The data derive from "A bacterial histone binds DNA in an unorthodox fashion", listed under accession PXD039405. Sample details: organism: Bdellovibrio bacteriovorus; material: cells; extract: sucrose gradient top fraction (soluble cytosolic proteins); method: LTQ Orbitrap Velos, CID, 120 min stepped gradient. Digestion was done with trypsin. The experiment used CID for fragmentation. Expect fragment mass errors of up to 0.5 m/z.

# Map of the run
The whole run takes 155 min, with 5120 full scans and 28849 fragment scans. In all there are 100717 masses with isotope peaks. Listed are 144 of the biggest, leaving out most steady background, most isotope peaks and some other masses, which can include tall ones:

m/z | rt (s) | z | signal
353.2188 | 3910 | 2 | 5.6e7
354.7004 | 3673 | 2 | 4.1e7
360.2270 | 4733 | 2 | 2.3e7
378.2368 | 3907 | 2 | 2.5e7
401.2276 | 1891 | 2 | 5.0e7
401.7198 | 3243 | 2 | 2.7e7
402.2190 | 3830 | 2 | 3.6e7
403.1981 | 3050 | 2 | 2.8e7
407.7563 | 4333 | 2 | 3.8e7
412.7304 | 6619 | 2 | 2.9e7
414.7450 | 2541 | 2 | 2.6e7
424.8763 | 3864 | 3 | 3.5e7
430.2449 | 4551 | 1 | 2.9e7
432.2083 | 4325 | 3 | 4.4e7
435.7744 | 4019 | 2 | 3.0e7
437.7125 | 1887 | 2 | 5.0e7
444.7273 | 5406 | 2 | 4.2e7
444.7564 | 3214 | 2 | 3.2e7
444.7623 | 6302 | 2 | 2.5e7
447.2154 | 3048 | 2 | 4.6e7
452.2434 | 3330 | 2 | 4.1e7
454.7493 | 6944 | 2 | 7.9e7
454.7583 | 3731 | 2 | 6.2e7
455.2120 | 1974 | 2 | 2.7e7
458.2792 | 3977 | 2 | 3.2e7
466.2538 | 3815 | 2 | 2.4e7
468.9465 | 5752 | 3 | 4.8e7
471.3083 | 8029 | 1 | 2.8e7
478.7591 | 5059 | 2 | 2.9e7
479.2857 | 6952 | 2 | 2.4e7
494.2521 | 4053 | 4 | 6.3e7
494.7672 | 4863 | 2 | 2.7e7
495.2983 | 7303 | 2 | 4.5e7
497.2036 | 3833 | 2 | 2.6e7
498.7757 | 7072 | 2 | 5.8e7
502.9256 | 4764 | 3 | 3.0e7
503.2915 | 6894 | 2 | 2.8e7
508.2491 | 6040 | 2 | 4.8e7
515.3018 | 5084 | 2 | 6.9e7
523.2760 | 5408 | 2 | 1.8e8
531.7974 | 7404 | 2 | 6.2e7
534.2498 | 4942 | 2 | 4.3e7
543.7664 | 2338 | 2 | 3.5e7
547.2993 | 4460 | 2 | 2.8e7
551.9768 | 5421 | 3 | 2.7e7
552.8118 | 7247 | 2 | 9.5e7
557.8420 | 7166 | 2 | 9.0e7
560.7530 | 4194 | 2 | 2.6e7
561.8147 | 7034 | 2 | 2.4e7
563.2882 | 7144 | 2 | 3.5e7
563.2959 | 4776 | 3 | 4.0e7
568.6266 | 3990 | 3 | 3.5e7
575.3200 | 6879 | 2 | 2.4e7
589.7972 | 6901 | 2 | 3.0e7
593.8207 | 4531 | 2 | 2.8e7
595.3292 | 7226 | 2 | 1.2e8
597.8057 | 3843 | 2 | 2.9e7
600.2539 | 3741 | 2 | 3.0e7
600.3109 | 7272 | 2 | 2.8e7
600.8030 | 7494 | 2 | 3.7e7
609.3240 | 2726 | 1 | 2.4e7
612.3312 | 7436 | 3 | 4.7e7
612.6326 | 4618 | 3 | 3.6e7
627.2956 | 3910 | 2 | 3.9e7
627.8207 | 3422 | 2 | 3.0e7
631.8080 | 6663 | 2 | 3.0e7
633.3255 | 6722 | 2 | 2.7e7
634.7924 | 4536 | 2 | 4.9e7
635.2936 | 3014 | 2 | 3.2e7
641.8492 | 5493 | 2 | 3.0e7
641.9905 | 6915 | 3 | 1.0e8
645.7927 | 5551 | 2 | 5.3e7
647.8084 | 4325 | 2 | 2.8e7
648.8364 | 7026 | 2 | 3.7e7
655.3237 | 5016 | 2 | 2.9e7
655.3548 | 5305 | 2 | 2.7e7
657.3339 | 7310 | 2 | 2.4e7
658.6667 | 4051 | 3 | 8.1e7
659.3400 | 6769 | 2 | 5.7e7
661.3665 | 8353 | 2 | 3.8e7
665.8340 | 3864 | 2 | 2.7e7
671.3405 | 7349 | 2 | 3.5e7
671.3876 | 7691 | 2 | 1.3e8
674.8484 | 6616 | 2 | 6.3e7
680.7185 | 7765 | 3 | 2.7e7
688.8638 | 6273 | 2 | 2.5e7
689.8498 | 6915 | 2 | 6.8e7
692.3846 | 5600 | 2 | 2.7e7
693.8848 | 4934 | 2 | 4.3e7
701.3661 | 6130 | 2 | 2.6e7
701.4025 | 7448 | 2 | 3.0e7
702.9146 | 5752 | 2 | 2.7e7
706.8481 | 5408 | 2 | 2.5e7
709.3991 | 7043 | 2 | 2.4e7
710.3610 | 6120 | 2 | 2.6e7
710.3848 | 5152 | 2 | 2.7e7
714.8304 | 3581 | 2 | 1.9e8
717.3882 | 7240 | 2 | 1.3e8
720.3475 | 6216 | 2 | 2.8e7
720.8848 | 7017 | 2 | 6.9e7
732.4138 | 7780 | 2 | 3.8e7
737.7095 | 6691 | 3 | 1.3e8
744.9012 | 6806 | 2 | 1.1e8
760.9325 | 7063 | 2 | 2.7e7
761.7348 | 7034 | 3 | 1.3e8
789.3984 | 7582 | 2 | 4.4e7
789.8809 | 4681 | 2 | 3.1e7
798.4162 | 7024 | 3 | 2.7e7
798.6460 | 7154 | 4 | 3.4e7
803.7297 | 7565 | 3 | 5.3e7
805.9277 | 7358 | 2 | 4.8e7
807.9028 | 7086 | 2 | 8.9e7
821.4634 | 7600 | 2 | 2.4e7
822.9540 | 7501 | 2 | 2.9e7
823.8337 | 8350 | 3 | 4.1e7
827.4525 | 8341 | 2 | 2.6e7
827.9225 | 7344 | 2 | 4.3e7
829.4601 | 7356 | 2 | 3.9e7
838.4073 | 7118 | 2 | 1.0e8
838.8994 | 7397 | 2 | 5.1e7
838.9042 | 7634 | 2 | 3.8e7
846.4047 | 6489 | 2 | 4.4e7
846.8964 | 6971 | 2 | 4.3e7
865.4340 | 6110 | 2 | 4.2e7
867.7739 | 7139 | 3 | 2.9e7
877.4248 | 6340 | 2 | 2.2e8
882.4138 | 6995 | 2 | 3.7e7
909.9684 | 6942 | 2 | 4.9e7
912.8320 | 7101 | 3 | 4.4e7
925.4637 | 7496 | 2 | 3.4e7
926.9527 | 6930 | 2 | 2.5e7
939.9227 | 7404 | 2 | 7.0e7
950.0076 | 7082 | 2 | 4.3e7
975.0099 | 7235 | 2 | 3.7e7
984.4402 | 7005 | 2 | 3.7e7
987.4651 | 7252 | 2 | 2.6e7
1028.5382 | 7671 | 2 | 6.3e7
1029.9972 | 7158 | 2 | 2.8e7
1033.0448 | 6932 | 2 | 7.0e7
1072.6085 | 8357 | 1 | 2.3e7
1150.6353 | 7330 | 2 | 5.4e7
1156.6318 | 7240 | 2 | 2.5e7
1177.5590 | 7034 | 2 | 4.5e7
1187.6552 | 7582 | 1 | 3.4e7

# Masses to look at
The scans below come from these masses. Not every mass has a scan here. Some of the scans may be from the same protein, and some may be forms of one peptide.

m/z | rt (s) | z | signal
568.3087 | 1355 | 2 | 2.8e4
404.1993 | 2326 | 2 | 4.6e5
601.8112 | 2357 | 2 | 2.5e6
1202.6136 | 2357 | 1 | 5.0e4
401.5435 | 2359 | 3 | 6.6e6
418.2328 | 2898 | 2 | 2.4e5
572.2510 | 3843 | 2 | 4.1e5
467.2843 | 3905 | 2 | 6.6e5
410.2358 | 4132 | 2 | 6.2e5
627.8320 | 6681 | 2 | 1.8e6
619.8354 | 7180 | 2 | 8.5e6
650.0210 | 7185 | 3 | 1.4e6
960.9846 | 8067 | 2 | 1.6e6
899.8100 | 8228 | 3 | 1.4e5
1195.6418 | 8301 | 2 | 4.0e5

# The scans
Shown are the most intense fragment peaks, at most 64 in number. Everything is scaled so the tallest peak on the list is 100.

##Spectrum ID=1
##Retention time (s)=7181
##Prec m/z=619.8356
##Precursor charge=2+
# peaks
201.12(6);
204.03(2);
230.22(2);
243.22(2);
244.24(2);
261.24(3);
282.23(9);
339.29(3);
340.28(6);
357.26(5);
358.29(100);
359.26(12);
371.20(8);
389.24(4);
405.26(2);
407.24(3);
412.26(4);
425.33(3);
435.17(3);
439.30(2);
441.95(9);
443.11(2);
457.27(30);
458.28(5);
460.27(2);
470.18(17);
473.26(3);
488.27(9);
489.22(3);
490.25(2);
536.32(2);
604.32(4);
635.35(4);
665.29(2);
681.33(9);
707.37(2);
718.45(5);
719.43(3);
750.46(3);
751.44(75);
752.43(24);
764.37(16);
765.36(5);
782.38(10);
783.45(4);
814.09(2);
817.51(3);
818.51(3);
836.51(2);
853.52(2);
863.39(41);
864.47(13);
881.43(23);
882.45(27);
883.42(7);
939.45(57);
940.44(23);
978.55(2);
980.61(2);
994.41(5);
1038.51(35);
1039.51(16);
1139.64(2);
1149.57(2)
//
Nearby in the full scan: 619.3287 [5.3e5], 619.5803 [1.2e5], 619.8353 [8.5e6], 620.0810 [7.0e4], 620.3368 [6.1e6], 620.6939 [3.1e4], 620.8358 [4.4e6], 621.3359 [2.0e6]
Interpreted peaks: 204.03 (y(2)) | 261.24 (y(3)) | 358.29 (y(4)) | 457.27 (y(5)) | 604.32 (y(6)) | 751.44 (y(7)) | 882.45 (y(8)) | 441.95 (y(8)^2) | 939.45 (y(9)) | 1038.51 (y(10)) | 1139.64 (y(11)) | 201.12 (b(2)) | 357.26 (b(4)) | 488.27 (b(5)) | 635.35 (b(6)) | 782.38 (b(7)) | 881.43 (b(8)) | 978.55 (b(9)) | 243.22 (y(3)-H2O) | 439.30 (y(5)-H2O) | 282.23 (b(3)-H2O) | 339.29 (b(4)-H2O) | 764.37 (b(7)-H2O) | 863.39 (b(8)-H2O) | 460.27 (a(5)) | 853.52 (a(8)) | 470.18 (b(5)-H2O or y(9)^2) | 359.26 (y(4) 13C) | 458.28 (y(5) 13C) | 489.22 (b(5) 13C) | 752.43 (y(7) 13C) | 765.36 (b(7)-H2O 13C) | 783.45 (b(7) 13C) | 864.47 (b(8)-H2O 13C) | 883.42 (y(8) 13C) | 940.44 (y(9) 13C) | 1039.51 (y(10) 13C)
Candidate: VTVGMFFVPGGK (very strong)
Source protein: Tail-specific protease (prc, Q6MP94)

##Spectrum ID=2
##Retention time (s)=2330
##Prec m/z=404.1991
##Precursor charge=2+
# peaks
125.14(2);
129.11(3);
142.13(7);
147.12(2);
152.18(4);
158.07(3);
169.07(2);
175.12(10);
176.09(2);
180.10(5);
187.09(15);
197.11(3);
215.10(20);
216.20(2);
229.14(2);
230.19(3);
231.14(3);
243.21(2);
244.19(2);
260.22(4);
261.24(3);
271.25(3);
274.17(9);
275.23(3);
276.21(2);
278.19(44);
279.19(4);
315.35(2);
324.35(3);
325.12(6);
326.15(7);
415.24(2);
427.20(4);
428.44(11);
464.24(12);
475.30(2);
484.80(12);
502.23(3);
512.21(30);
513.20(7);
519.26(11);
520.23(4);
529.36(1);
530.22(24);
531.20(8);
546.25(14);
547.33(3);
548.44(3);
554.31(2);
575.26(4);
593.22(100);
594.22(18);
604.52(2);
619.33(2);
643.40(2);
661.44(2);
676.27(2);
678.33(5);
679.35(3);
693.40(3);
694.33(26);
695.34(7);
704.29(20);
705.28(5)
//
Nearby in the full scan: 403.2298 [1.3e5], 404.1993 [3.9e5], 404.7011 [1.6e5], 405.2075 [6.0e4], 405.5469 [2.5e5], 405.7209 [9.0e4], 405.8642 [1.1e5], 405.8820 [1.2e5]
Interpreted peaks: 147.12 (y(1)) | 278.19 (y(2)) | 464.24 (y(4)) | 593.22 (y(5)) | 694.33 (y(6)) | 215.10 (b(2)) | 415.24 (b(4)) | 530.22 (b(5)) | 129.11 (y(1)-H2O) | 260.22 (y(2)-H2O) | 575.26 (y(5)-H2O) | 197.11 (b(2)-H2O) | 326.15 (b(3)-H2O) | 512.21 (b(5)-H2O) | 187.09 (a(2)) | 502.23 (a(5)) | 513.20 (b(5)-H2O 13C) | 531.20 (b(5) 13C) | 594.22 (y(5) 13C) | 695.34 (y(6) 13C)
Candidate: LTEADMK (very strong)
Source protein: Putative phosphoenolpyruvate carboxylase (Bd1052, Q6MP17)

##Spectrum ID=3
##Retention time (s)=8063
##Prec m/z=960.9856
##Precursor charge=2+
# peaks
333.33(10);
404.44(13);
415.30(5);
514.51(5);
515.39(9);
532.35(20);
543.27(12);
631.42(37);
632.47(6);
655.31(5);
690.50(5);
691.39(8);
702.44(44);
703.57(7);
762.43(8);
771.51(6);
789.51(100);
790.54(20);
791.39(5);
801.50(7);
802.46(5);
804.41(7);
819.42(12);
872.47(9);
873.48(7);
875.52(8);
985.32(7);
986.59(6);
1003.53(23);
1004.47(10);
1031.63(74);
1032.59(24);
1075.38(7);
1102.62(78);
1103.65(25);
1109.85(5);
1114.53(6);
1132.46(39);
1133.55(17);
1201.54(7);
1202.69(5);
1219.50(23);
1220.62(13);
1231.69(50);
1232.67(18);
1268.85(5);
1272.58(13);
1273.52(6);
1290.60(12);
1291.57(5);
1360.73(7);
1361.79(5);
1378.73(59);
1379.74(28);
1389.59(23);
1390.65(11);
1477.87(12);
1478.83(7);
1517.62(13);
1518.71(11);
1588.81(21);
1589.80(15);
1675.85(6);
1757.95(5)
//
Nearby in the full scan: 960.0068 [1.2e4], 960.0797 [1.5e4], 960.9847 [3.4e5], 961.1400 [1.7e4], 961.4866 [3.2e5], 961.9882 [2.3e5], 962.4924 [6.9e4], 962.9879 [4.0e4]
Interpreted peaks: 333.33 (y(3)) | 404.44 (y(4)) | 532.35 (y(5)) | 631.42 (y(6)) | 702.44 (y(7)) | 789.51 (y(8)) | 1031.63 (y(10)) | 1102.62 (y(11)) | 1231.69 (y(12)) | 1378.73 (y(13)) | 1477.87 (y(14)) | 804.41 (y(15)^2) | 543.27 (b(5)) | 819.42 (b(7)) | 1003.53 (b(9)) | 1132.46 (b(10)) | 1219.50 (b(11)) | 1290.60 (b(12)) | 1389.59 (b(13)) | 1517.62 (b(14)) | 1588.81 (b(15)) | 1675.85 (b(16)) | 771.51 (y(8)-H2O) | 1360.73 (y(13)-H2O) | 801.50 (b(7)-H2O) | 872.47 (b(8)-H2O) | 986.59 (b(9)-NH3) | 1114.53 (b(10)-H2O) | 1201.54 (b(11)-H2O) | 1272.58 (b(12)-H2O) | 1757.95 (b(17)-NH3) | 515.39 (y(5)-NH3 or a(5)) | 632.47 (y(6) 13C) | 703.57 (y(7) 13C) | 790.54 (y(8) 13C) | 1004.47 (b(9) 13C) | 1032.59 (y(10) 13C) | 1103.65 (y(11) 13C) | 1133.55 (b(10) 13C) | 1220.62 (b(11) 13C) | 1232.67 (y(12) 13C) | 1291.57 (b(12) 13C) | 1379.74 (y(13) 13C) | 1390.65 (b(13) 13C) | 1478.83 (y(14) 13C) | 1518.71 (b(14) 13C)
Candidate: AQDEVFEALESAVQASVK (very strong)
Source protein: Putative phosphoenolpyruvate carboxylase (Bd1052, Q6MP17)

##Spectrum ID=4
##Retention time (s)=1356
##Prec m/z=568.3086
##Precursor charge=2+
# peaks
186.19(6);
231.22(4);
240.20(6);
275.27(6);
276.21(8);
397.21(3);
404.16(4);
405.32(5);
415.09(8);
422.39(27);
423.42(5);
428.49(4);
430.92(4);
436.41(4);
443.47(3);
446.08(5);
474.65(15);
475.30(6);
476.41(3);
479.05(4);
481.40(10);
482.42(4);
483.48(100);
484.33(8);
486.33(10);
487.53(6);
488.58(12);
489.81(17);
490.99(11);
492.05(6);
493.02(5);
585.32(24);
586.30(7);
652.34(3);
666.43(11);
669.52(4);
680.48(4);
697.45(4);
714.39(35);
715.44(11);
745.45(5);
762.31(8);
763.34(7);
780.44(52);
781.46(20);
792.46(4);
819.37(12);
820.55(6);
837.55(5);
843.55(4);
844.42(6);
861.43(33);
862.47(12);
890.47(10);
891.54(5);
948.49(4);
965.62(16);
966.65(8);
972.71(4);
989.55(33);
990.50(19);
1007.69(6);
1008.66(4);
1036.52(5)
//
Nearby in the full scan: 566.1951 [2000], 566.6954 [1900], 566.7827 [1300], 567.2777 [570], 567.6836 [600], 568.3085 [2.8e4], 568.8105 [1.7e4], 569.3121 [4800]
Interpreted peaks: 275.27 (y(2)) | 422.39 (y(3)) | 276.21 (y(4)^2) | 666.43 (y(5)) | 780.44 (y(6)) | 965.62 (y(7)) | 483.48 (y(7)^2) | 1036.52 (y(8)) | 585.32 (b(5)) | 714.39 (b(6)) | 861.43 (b(7)) | 989.55 (b(8)) | 405.32 (y(3)-NH3) | 948.49 (y(7)-NH3) | 697.45 (b(6)-NH3) | 843.55 (b(7)-H2O) | 844.42 (b(7)-NH3) | 423.42 (y(3) 13C) | 586.30 (b(5) 13C) | 715.44 (b(6) 13C) | 781.46 (y(6) 13C) | 862.47 (b(7) 13C) | 966.65 (y(7) 13C) | 990.50 (b(8) 13C)
Candidate: VAK[Carbamidomethyl]NDEFKK (moderate)
Source protein: Tail-specific protease (prc, Q6MP94), if the peptide is right

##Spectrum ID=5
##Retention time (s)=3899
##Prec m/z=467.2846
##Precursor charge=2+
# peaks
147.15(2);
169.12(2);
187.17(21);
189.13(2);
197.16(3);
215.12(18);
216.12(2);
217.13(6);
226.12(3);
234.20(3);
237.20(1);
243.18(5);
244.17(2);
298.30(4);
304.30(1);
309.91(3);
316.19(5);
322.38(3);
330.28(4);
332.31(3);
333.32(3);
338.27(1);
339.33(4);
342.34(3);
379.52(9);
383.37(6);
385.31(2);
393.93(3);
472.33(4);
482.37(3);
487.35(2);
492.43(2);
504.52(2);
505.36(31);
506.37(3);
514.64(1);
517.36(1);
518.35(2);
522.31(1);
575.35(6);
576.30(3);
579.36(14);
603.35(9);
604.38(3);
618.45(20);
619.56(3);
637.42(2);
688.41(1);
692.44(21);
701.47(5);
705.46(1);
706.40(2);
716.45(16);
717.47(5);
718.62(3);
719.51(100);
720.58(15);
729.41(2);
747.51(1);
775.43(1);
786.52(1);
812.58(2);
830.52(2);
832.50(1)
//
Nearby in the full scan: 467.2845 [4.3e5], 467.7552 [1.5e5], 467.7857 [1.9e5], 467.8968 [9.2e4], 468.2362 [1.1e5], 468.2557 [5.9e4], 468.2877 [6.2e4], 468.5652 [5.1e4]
Interpreted peaks: 234.20 (y(2)) | 333.32 (y(3)) | 505.36 (y(5)) | 618.45 (y(6)) | 309.91 (y(6)^2) | 719.51 (y(7)) | 215.12 (b(2)) | 217.13 (y(2)-NH3) | 487.35 (y(5)-H2O) | 701.47 (y(7)-H2O) | 197.16 (b(2)-H2O) | 298.30 (b(3)-H2O) | 482.37 (b(5)-H2O) | 187.17 (a(2)) | 472.33 (a(5)) | 506.37 (y(5) 13C) | 619.56 (y(6) 13C) | 720.58 (y(7) 13C)
Candidate: TLTIATVSK (very strong)
Source protein: Putative Mg chelatase (Bd2797, Q6MJI0)

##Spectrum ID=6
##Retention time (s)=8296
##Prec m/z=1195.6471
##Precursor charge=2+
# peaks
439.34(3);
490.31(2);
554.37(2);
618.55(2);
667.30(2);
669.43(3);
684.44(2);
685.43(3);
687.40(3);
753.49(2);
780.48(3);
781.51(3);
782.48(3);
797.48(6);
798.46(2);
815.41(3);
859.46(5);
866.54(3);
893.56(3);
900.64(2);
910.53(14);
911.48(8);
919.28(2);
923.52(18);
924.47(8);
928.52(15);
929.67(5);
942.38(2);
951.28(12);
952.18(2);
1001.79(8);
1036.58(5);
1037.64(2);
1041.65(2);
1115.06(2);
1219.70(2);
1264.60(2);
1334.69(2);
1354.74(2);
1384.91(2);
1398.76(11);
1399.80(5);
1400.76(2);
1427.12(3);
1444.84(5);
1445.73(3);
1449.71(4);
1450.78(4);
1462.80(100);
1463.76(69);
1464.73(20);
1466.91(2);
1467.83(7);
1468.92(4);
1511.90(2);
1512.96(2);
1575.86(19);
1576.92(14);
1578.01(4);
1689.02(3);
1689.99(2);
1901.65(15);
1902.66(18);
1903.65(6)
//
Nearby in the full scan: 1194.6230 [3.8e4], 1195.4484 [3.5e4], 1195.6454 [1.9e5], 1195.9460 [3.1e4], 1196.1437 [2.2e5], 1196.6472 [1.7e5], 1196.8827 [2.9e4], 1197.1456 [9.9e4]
Interpreted peaks: 618.55 (y(5)) | 866.54 (y(7)) | 923.52 (y(8)) | 1036.58 (y(9)) | 1264.60 (y(11)) | 1462.80 (y(13)) | 1575.86 (y(14)) | 1689.02 (y(15)) | 951.28 (y(17)^2) | 1001.79 (y(18)^2) | 490.31 (b(4)) | 815.41 (b(7)) | 928.52 (b(8)) | 1354.74 (b(12)) | 1467.83 (b(13)) | 1444.84 (y(13)-H2O) | 684.44 (b(6)-H2O) | 685.43 (b(6)-NH3) | 797.48 (b(7)-H2O) | 910.53 (b(8)-H2O) | 900.64 (a(8)) | 924.47 (y(8) 13C) | 929.67 (b(8) 13C) | 1037.64 (y(9) 13C) | 1463.76 (y(13) 13C) | 1468.92 (b(13) 13C) | 1576.92 (y(14) 13C) | 1689.99 (y(15) 13C)
Candidate: IQFTPDLLPTDLIGTM[Oxidation]IFNPK (very strong)
Source protein: Putative Mg chelatase (Bd2797, Q6MJI0)

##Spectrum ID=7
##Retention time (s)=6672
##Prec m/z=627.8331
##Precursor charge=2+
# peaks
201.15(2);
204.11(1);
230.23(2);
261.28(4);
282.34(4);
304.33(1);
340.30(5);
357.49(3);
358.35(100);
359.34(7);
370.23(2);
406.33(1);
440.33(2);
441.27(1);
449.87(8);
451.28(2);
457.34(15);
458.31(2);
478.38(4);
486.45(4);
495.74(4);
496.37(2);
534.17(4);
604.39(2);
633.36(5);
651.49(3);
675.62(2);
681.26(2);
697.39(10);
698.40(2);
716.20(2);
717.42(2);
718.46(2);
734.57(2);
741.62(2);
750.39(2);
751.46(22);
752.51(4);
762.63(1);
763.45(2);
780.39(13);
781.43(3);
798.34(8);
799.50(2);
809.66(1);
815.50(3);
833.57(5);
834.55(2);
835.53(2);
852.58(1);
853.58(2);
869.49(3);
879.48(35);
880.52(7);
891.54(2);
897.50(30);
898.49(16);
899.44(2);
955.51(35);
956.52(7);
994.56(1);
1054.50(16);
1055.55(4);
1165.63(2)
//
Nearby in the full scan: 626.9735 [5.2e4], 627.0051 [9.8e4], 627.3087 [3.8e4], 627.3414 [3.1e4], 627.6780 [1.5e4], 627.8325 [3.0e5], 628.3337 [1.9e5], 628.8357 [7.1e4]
Relative to scan 1, this peptide measures about 15.99 Da heavier. Recurring here: scan 1's y(3), y(4), y(5) and y(7). Shifted by that mass: scan 1's b(6) to 651.49, b(7) to 798.34, b(8) to 897.50, b(9) to 994.56, y(8) to 898.49.
Interpreted peaks: 261.28 (y(3)) | 358.35 (y(4)) | 457.34 (y(5)) | 751.46 (y(7)) | 898.49 (y(8)) | 449.87 (y(8)^2) | 955.51 (y(9)) | 478.38 (y(9)^2) | 1054.50 (y(10)) | 651.49 (b(6)) | 798.34 (b(7)) | 897.50 (b(8)) | 994.56 (b(9)) | 282.34 (b(3)-H2O) | 633.36 (b(6)-H2O) | 780.39 (b(7)-H2O) | 879.48 (b(8)-H2O) | 869.49 (a(8)) | 359.34 (y(4) 13C) | 458.31 (y(5) 13C) | 752.51 (y(7) 13C) | 799.50 (b(7) 13C) | 899.44 (y(8) 13C) | 956.52 (y(9) 13C) | 1055.55 (y(10) 13C)
Candidate: VTVGM[Oxidation]FFVPGGK (very strong)
Source protein: Tail-specific protease (prc, Q6MP94)

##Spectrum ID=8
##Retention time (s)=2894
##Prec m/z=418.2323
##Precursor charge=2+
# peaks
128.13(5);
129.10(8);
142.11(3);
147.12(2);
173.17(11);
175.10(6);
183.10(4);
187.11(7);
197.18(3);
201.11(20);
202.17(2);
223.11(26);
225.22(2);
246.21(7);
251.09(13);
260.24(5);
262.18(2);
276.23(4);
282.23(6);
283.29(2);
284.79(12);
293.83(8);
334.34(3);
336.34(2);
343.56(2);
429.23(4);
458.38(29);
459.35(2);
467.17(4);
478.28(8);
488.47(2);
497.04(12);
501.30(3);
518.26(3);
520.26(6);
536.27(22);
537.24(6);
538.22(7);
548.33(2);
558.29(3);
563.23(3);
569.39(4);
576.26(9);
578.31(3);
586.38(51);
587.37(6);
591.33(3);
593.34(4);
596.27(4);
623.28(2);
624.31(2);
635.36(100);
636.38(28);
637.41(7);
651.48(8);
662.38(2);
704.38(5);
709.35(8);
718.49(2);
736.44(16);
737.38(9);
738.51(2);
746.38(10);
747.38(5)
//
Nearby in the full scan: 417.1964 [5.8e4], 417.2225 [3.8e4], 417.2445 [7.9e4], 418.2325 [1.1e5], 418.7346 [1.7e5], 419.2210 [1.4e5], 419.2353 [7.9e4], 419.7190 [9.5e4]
Interpreted peaks: 147.12 (y(1)) | 260.24 (y(2)) | 536.27 (y(4)) | 635.36 (y(5)) | 736.44 (y(6)) | 201.11 (b(2)) | 429.23 (b(4)) | 576.26 (b(5)) | 129.10 (y(1)-H2O) | 518.26 (y(4)-H2O) | 183.10 (b(2)-H2O) | 282.23 (b(3)-H2O) | 558.29 (b(5)-H2O) | 173.17 (a(2)) | 537.24 (y(4) 13C) | 636.38 (y(5) 13C) | 737.38 (y(6) 13C)
Candidate: VTVEM[Oxidation]LK (very strong)
Source protein: Putative phosphoenolpyruvate carboxylase (Bd1052, Q6MP17)

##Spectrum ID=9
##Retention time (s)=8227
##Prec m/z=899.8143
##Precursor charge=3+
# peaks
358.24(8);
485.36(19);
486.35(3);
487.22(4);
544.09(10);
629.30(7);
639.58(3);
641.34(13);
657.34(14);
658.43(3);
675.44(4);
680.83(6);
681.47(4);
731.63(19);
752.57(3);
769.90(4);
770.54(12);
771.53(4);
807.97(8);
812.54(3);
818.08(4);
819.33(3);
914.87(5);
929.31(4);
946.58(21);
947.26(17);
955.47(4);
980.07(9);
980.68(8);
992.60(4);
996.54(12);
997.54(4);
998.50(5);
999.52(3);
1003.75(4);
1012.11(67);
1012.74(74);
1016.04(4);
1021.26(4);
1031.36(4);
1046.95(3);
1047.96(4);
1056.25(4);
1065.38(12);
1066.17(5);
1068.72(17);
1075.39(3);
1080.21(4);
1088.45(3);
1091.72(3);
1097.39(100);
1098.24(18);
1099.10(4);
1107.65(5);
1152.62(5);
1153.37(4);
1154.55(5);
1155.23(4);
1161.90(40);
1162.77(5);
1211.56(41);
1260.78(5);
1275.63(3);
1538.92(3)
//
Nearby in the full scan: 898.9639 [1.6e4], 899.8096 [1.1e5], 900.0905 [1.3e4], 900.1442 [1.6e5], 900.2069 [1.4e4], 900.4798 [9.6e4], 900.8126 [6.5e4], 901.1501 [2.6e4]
Interpreted peaks: 485.36 (y(5)) | 641.34 (y(7)) | 770.54 (y(8)) | 996.54 (y(10)) | 680.83 (y(14)^2) | 731.63 (y(15)^2) | 946.58 (y(19)^2) | 1012.11 (y(20)^2) | 1068.72 (y(21)^2) | 1097.39 (y(22)^2) | 1161.90 (y(23)^2) | 1211.56 (y(24)^2) | 675.44 (b(6)) | 1091.72 (y(11)-H2O) | 358.24 (b(3)-H2O) | 487.22 (b(4)-H2O) | 544.09 (b(5)-H2O) | 657.34 (b(6)-H2O) | 486.35 (y(5) 13C) | 658.43 (b(6)-H2O 13C) | 771.53 (y(8) 13C) | 997.54 (y(10) 13C)
Candidate: EM[Oxidation]VEGIMM[Oxidation]GLLTGGHILLEGVPGLAK (strong)
Source protein: Putative Mg chelatase (Bd2797, Q6MJI0)

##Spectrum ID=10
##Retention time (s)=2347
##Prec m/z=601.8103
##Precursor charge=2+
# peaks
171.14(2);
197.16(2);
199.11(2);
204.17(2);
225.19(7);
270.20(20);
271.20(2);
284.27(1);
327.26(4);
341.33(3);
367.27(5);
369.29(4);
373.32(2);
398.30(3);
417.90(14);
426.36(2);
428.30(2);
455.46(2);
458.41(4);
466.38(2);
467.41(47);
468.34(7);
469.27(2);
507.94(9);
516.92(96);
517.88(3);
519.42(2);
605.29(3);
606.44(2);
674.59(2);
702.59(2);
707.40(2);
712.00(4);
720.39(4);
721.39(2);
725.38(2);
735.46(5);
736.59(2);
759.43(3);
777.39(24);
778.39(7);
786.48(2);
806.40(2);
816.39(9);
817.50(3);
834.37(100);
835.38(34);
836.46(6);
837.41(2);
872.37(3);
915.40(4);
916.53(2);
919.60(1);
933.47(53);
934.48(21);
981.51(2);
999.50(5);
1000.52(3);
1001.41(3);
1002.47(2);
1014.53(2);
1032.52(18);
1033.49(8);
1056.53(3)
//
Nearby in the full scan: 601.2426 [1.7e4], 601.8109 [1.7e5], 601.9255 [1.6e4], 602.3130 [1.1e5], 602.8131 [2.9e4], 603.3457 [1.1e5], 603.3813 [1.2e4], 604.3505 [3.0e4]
Interpreted peaks: 204.17 (y(2)) | 367.27 (y(3)) | 605.29 (y(5)) | 720.39 (y(6)) | 777.39 (y(7)) | 834.37 (y(8)) | 417.90 (y(8)^2) | 933.47 (y(9)) | 467.41 (y(9)^2) | 1032.52 (y(10)) | 516.92 (y(10)^2) | 171.14 (b(2)) | 270.20 (b(3)) | 369.29 (b(4)) | 426.36 (b(5)) | 735.46 (b(8)) | 836.46 (b(9)) | 999.50 (b(10)) | 1056.53 (b(11)) | 759.43 (y(7)-H2O) | 816.39 (y(8)-H2O) | 915.40 (y(9)-H2O) | 507.94 (y(10)-H2O^2) | 981.51 (b(10)-H2O) | 341.33 (a(4)) | 398.30 (a(5)) | 721.39 (y(6) 13C) | 736.59 (b(8) 13C) | 778.39 (y(7) 13C) | 817.50 (y(8)-H2O 13C) | 835.38 (y(8) 13C) | 837.41 (b(9) 13C) | 934.48 (y(9) 13C) | 1000.52 (b(10) 13C) | 1033.49 (y(10) 13C)
Candidate: AVVVGGDHTYGK (very strong)
Source protein: Tail-specific protease (prc, Q6MP94)

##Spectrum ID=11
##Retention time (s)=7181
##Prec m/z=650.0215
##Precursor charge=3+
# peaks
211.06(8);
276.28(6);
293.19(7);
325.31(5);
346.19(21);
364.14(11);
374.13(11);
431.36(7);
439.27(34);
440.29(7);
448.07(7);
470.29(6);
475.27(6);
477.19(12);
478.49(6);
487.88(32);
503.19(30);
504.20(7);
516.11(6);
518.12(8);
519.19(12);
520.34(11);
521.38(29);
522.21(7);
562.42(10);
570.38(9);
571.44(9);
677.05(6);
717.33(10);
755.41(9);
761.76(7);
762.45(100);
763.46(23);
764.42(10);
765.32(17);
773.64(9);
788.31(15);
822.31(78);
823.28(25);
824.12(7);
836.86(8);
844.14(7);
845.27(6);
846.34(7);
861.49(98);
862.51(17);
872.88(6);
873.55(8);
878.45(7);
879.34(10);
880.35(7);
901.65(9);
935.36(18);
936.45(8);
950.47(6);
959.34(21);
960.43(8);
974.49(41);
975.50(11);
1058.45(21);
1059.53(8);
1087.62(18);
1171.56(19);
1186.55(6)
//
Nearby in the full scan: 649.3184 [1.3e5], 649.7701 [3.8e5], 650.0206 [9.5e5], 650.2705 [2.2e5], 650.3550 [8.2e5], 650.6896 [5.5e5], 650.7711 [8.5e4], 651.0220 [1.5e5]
Interpreted peaks: 276.28 (y(2)) | 439.27 (y(3)) | 325.31 (y(5)^2) | 762.45 (y(6)) | 861.49 (y(7)) | 431.36 (y(7)^2) | 570.38 (b(5)) | 717.33 (b(6)) | 788.31 (b(7)) | 974.49 (b(9)) | 1087.62 (b(10)) | 1186.55 (b(11)) | 755.41 (b(14)^2) | 836.86 (b(15)^2) | 844.14 (y(15)-H2O^2) | 487.88 (b(9)^2 or y(8)^2) | 901.65 (b(16)^2 or y(16)-H2O^2) | 440.29 (y(3) 13C) | 763.46 (y(6) 13C) | 862.51 (y(7) 13C) | 975.50 (b(9) 13C)
Candidate: KDPTQFAGEIVLPLYEK (moderate); or KDPTQFAGELVLPLYEK (very weak)
The I/L forms fit the peaks equally well.
Source protein: Putative phosphoenolpyruvate carboxylase (Bd1052, Q6MP17)

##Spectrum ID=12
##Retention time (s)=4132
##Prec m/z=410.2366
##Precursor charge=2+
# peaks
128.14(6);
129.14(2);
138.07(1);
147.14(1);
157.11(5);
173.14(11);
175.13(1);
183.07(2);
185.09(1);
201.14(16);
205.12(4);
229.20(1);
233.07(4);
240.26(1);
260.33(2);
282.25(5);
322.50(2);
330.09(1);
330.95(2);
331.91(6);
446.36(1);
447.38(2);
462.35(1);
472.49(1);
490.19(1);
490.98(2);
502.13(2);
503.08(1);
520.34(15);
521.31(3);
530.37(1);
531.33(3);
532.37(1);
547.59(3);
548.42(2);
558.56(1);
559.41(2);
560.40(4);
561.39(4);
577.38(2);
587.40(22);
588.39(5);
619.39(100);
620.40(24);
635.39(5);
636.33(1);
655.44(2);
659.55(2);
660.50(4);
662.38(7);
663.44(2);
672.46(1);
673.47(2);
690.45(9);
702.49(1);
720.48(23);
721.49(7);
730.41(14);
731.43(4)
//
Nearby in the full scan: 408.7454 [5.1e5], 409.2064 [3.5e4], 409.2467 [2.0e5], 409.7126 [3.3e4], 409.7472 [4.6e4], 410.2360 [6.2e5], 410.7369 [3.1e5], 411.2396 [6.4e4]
Compared with scan 8, this peptide measures about 15.99 Da lighter. Shared peaks include that scan's b(2) and y(2). Moved by the same mass: that scan's b(5) to 560.40, y(4) to 520.34, y(5) to 619.39, y(6) to 720.48.
Interpreted peaks: 260.33 (y(2)) | 520.34 (y(4)) | 619.39 (y(5)) | 720.48 (y(6)) | 201.14 (b(2)) | 560.40 (b(5)) | 282.25 (b(3)-H2O) | 173.14 (a(2)) | 521.31 (y(4) 13C) | 620.40 (y(5) 13C) | 721.49 (y(6) 13C)
Candidate: VTVEMLK (very strong)
Source protein: Putative phosphoenolpyruvate carboxylase (Bd1052, Q6MP17)

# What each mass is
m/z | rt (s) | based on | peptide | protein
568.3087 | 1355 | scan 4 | VAK[Carbamidomethyl]NDEFKK (uncertain) | prc, if the peptide is right
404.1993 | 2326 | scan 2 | LTEADMK | Putative phosphoenolpyruvate carboxylase (Q6MP17)
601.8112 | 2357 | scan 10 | AVVVGGDHTYGK | prc
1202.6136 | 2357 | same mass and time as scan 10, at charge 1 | AVVVGGDHTYGK | prc
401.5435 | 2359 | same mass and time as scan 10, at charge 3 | AVVVGGDHTYGK | prc
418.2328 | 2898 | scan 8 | VTVEM[Oxidation]LK | Putative phosphoenolpyruvate carboxylase (Q6MP17)
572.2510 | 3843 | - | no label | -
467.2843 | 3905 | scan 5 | TLTIATVSK | Putative Mg chelatase (Q6MJI0)
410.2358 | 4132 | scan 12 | VTVEMLK | Putative phosphoenolpyruvate carboxylase (Q6MP17)
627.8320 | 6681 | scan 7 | VTVGM[Oxidation]FFVPGGK | prc
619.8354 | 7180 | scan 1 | VTVGMFFVPGGK | prc
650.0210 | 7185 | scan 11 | KDPTQFAGEIVLPLYEK (I or L uncertain) | Putative phosphoenolpyruvate carboxylase (Q6MP17)
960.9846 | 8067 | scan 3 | AQDEVFEALESAVQASVK | Putative phosphoenolpyruvate carboxylase (Q6MP17)
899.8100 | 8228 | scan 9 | EM[Oxidation]VEGIMM[Oxidation]GLLTGGHILLEGVPGLAK | Putative Mg chelatase (Q6MJI0)
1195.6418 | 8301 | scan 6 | IQFTPDLLPTDLIGTM[Oxidation]IFNPK | Putative Mg chelatase (Q6MJI0)

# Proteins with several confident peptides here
- Scans 1, 7 and 10: 2 peptides of Tail-specific protease (prc, Q6MP94). These scans cover residues 472-483 and 501-512 of its 673 residues. Scan 4 may belong here too.
- Scans 2, 3, 8, 11 and 12: 4 peptides of Putative phosphoenolpyruvate carboxylase (Bd1052, Q6MP17). These scans cover residues 48-72 and 85-108 of its 144 residues.
- Scans 5, 6 and 9: 3 peptides of Putative Mg chelatase (Bd2797, Q6MJI0). These scans cover residues 56-90 and 99-119 of its 350 residues.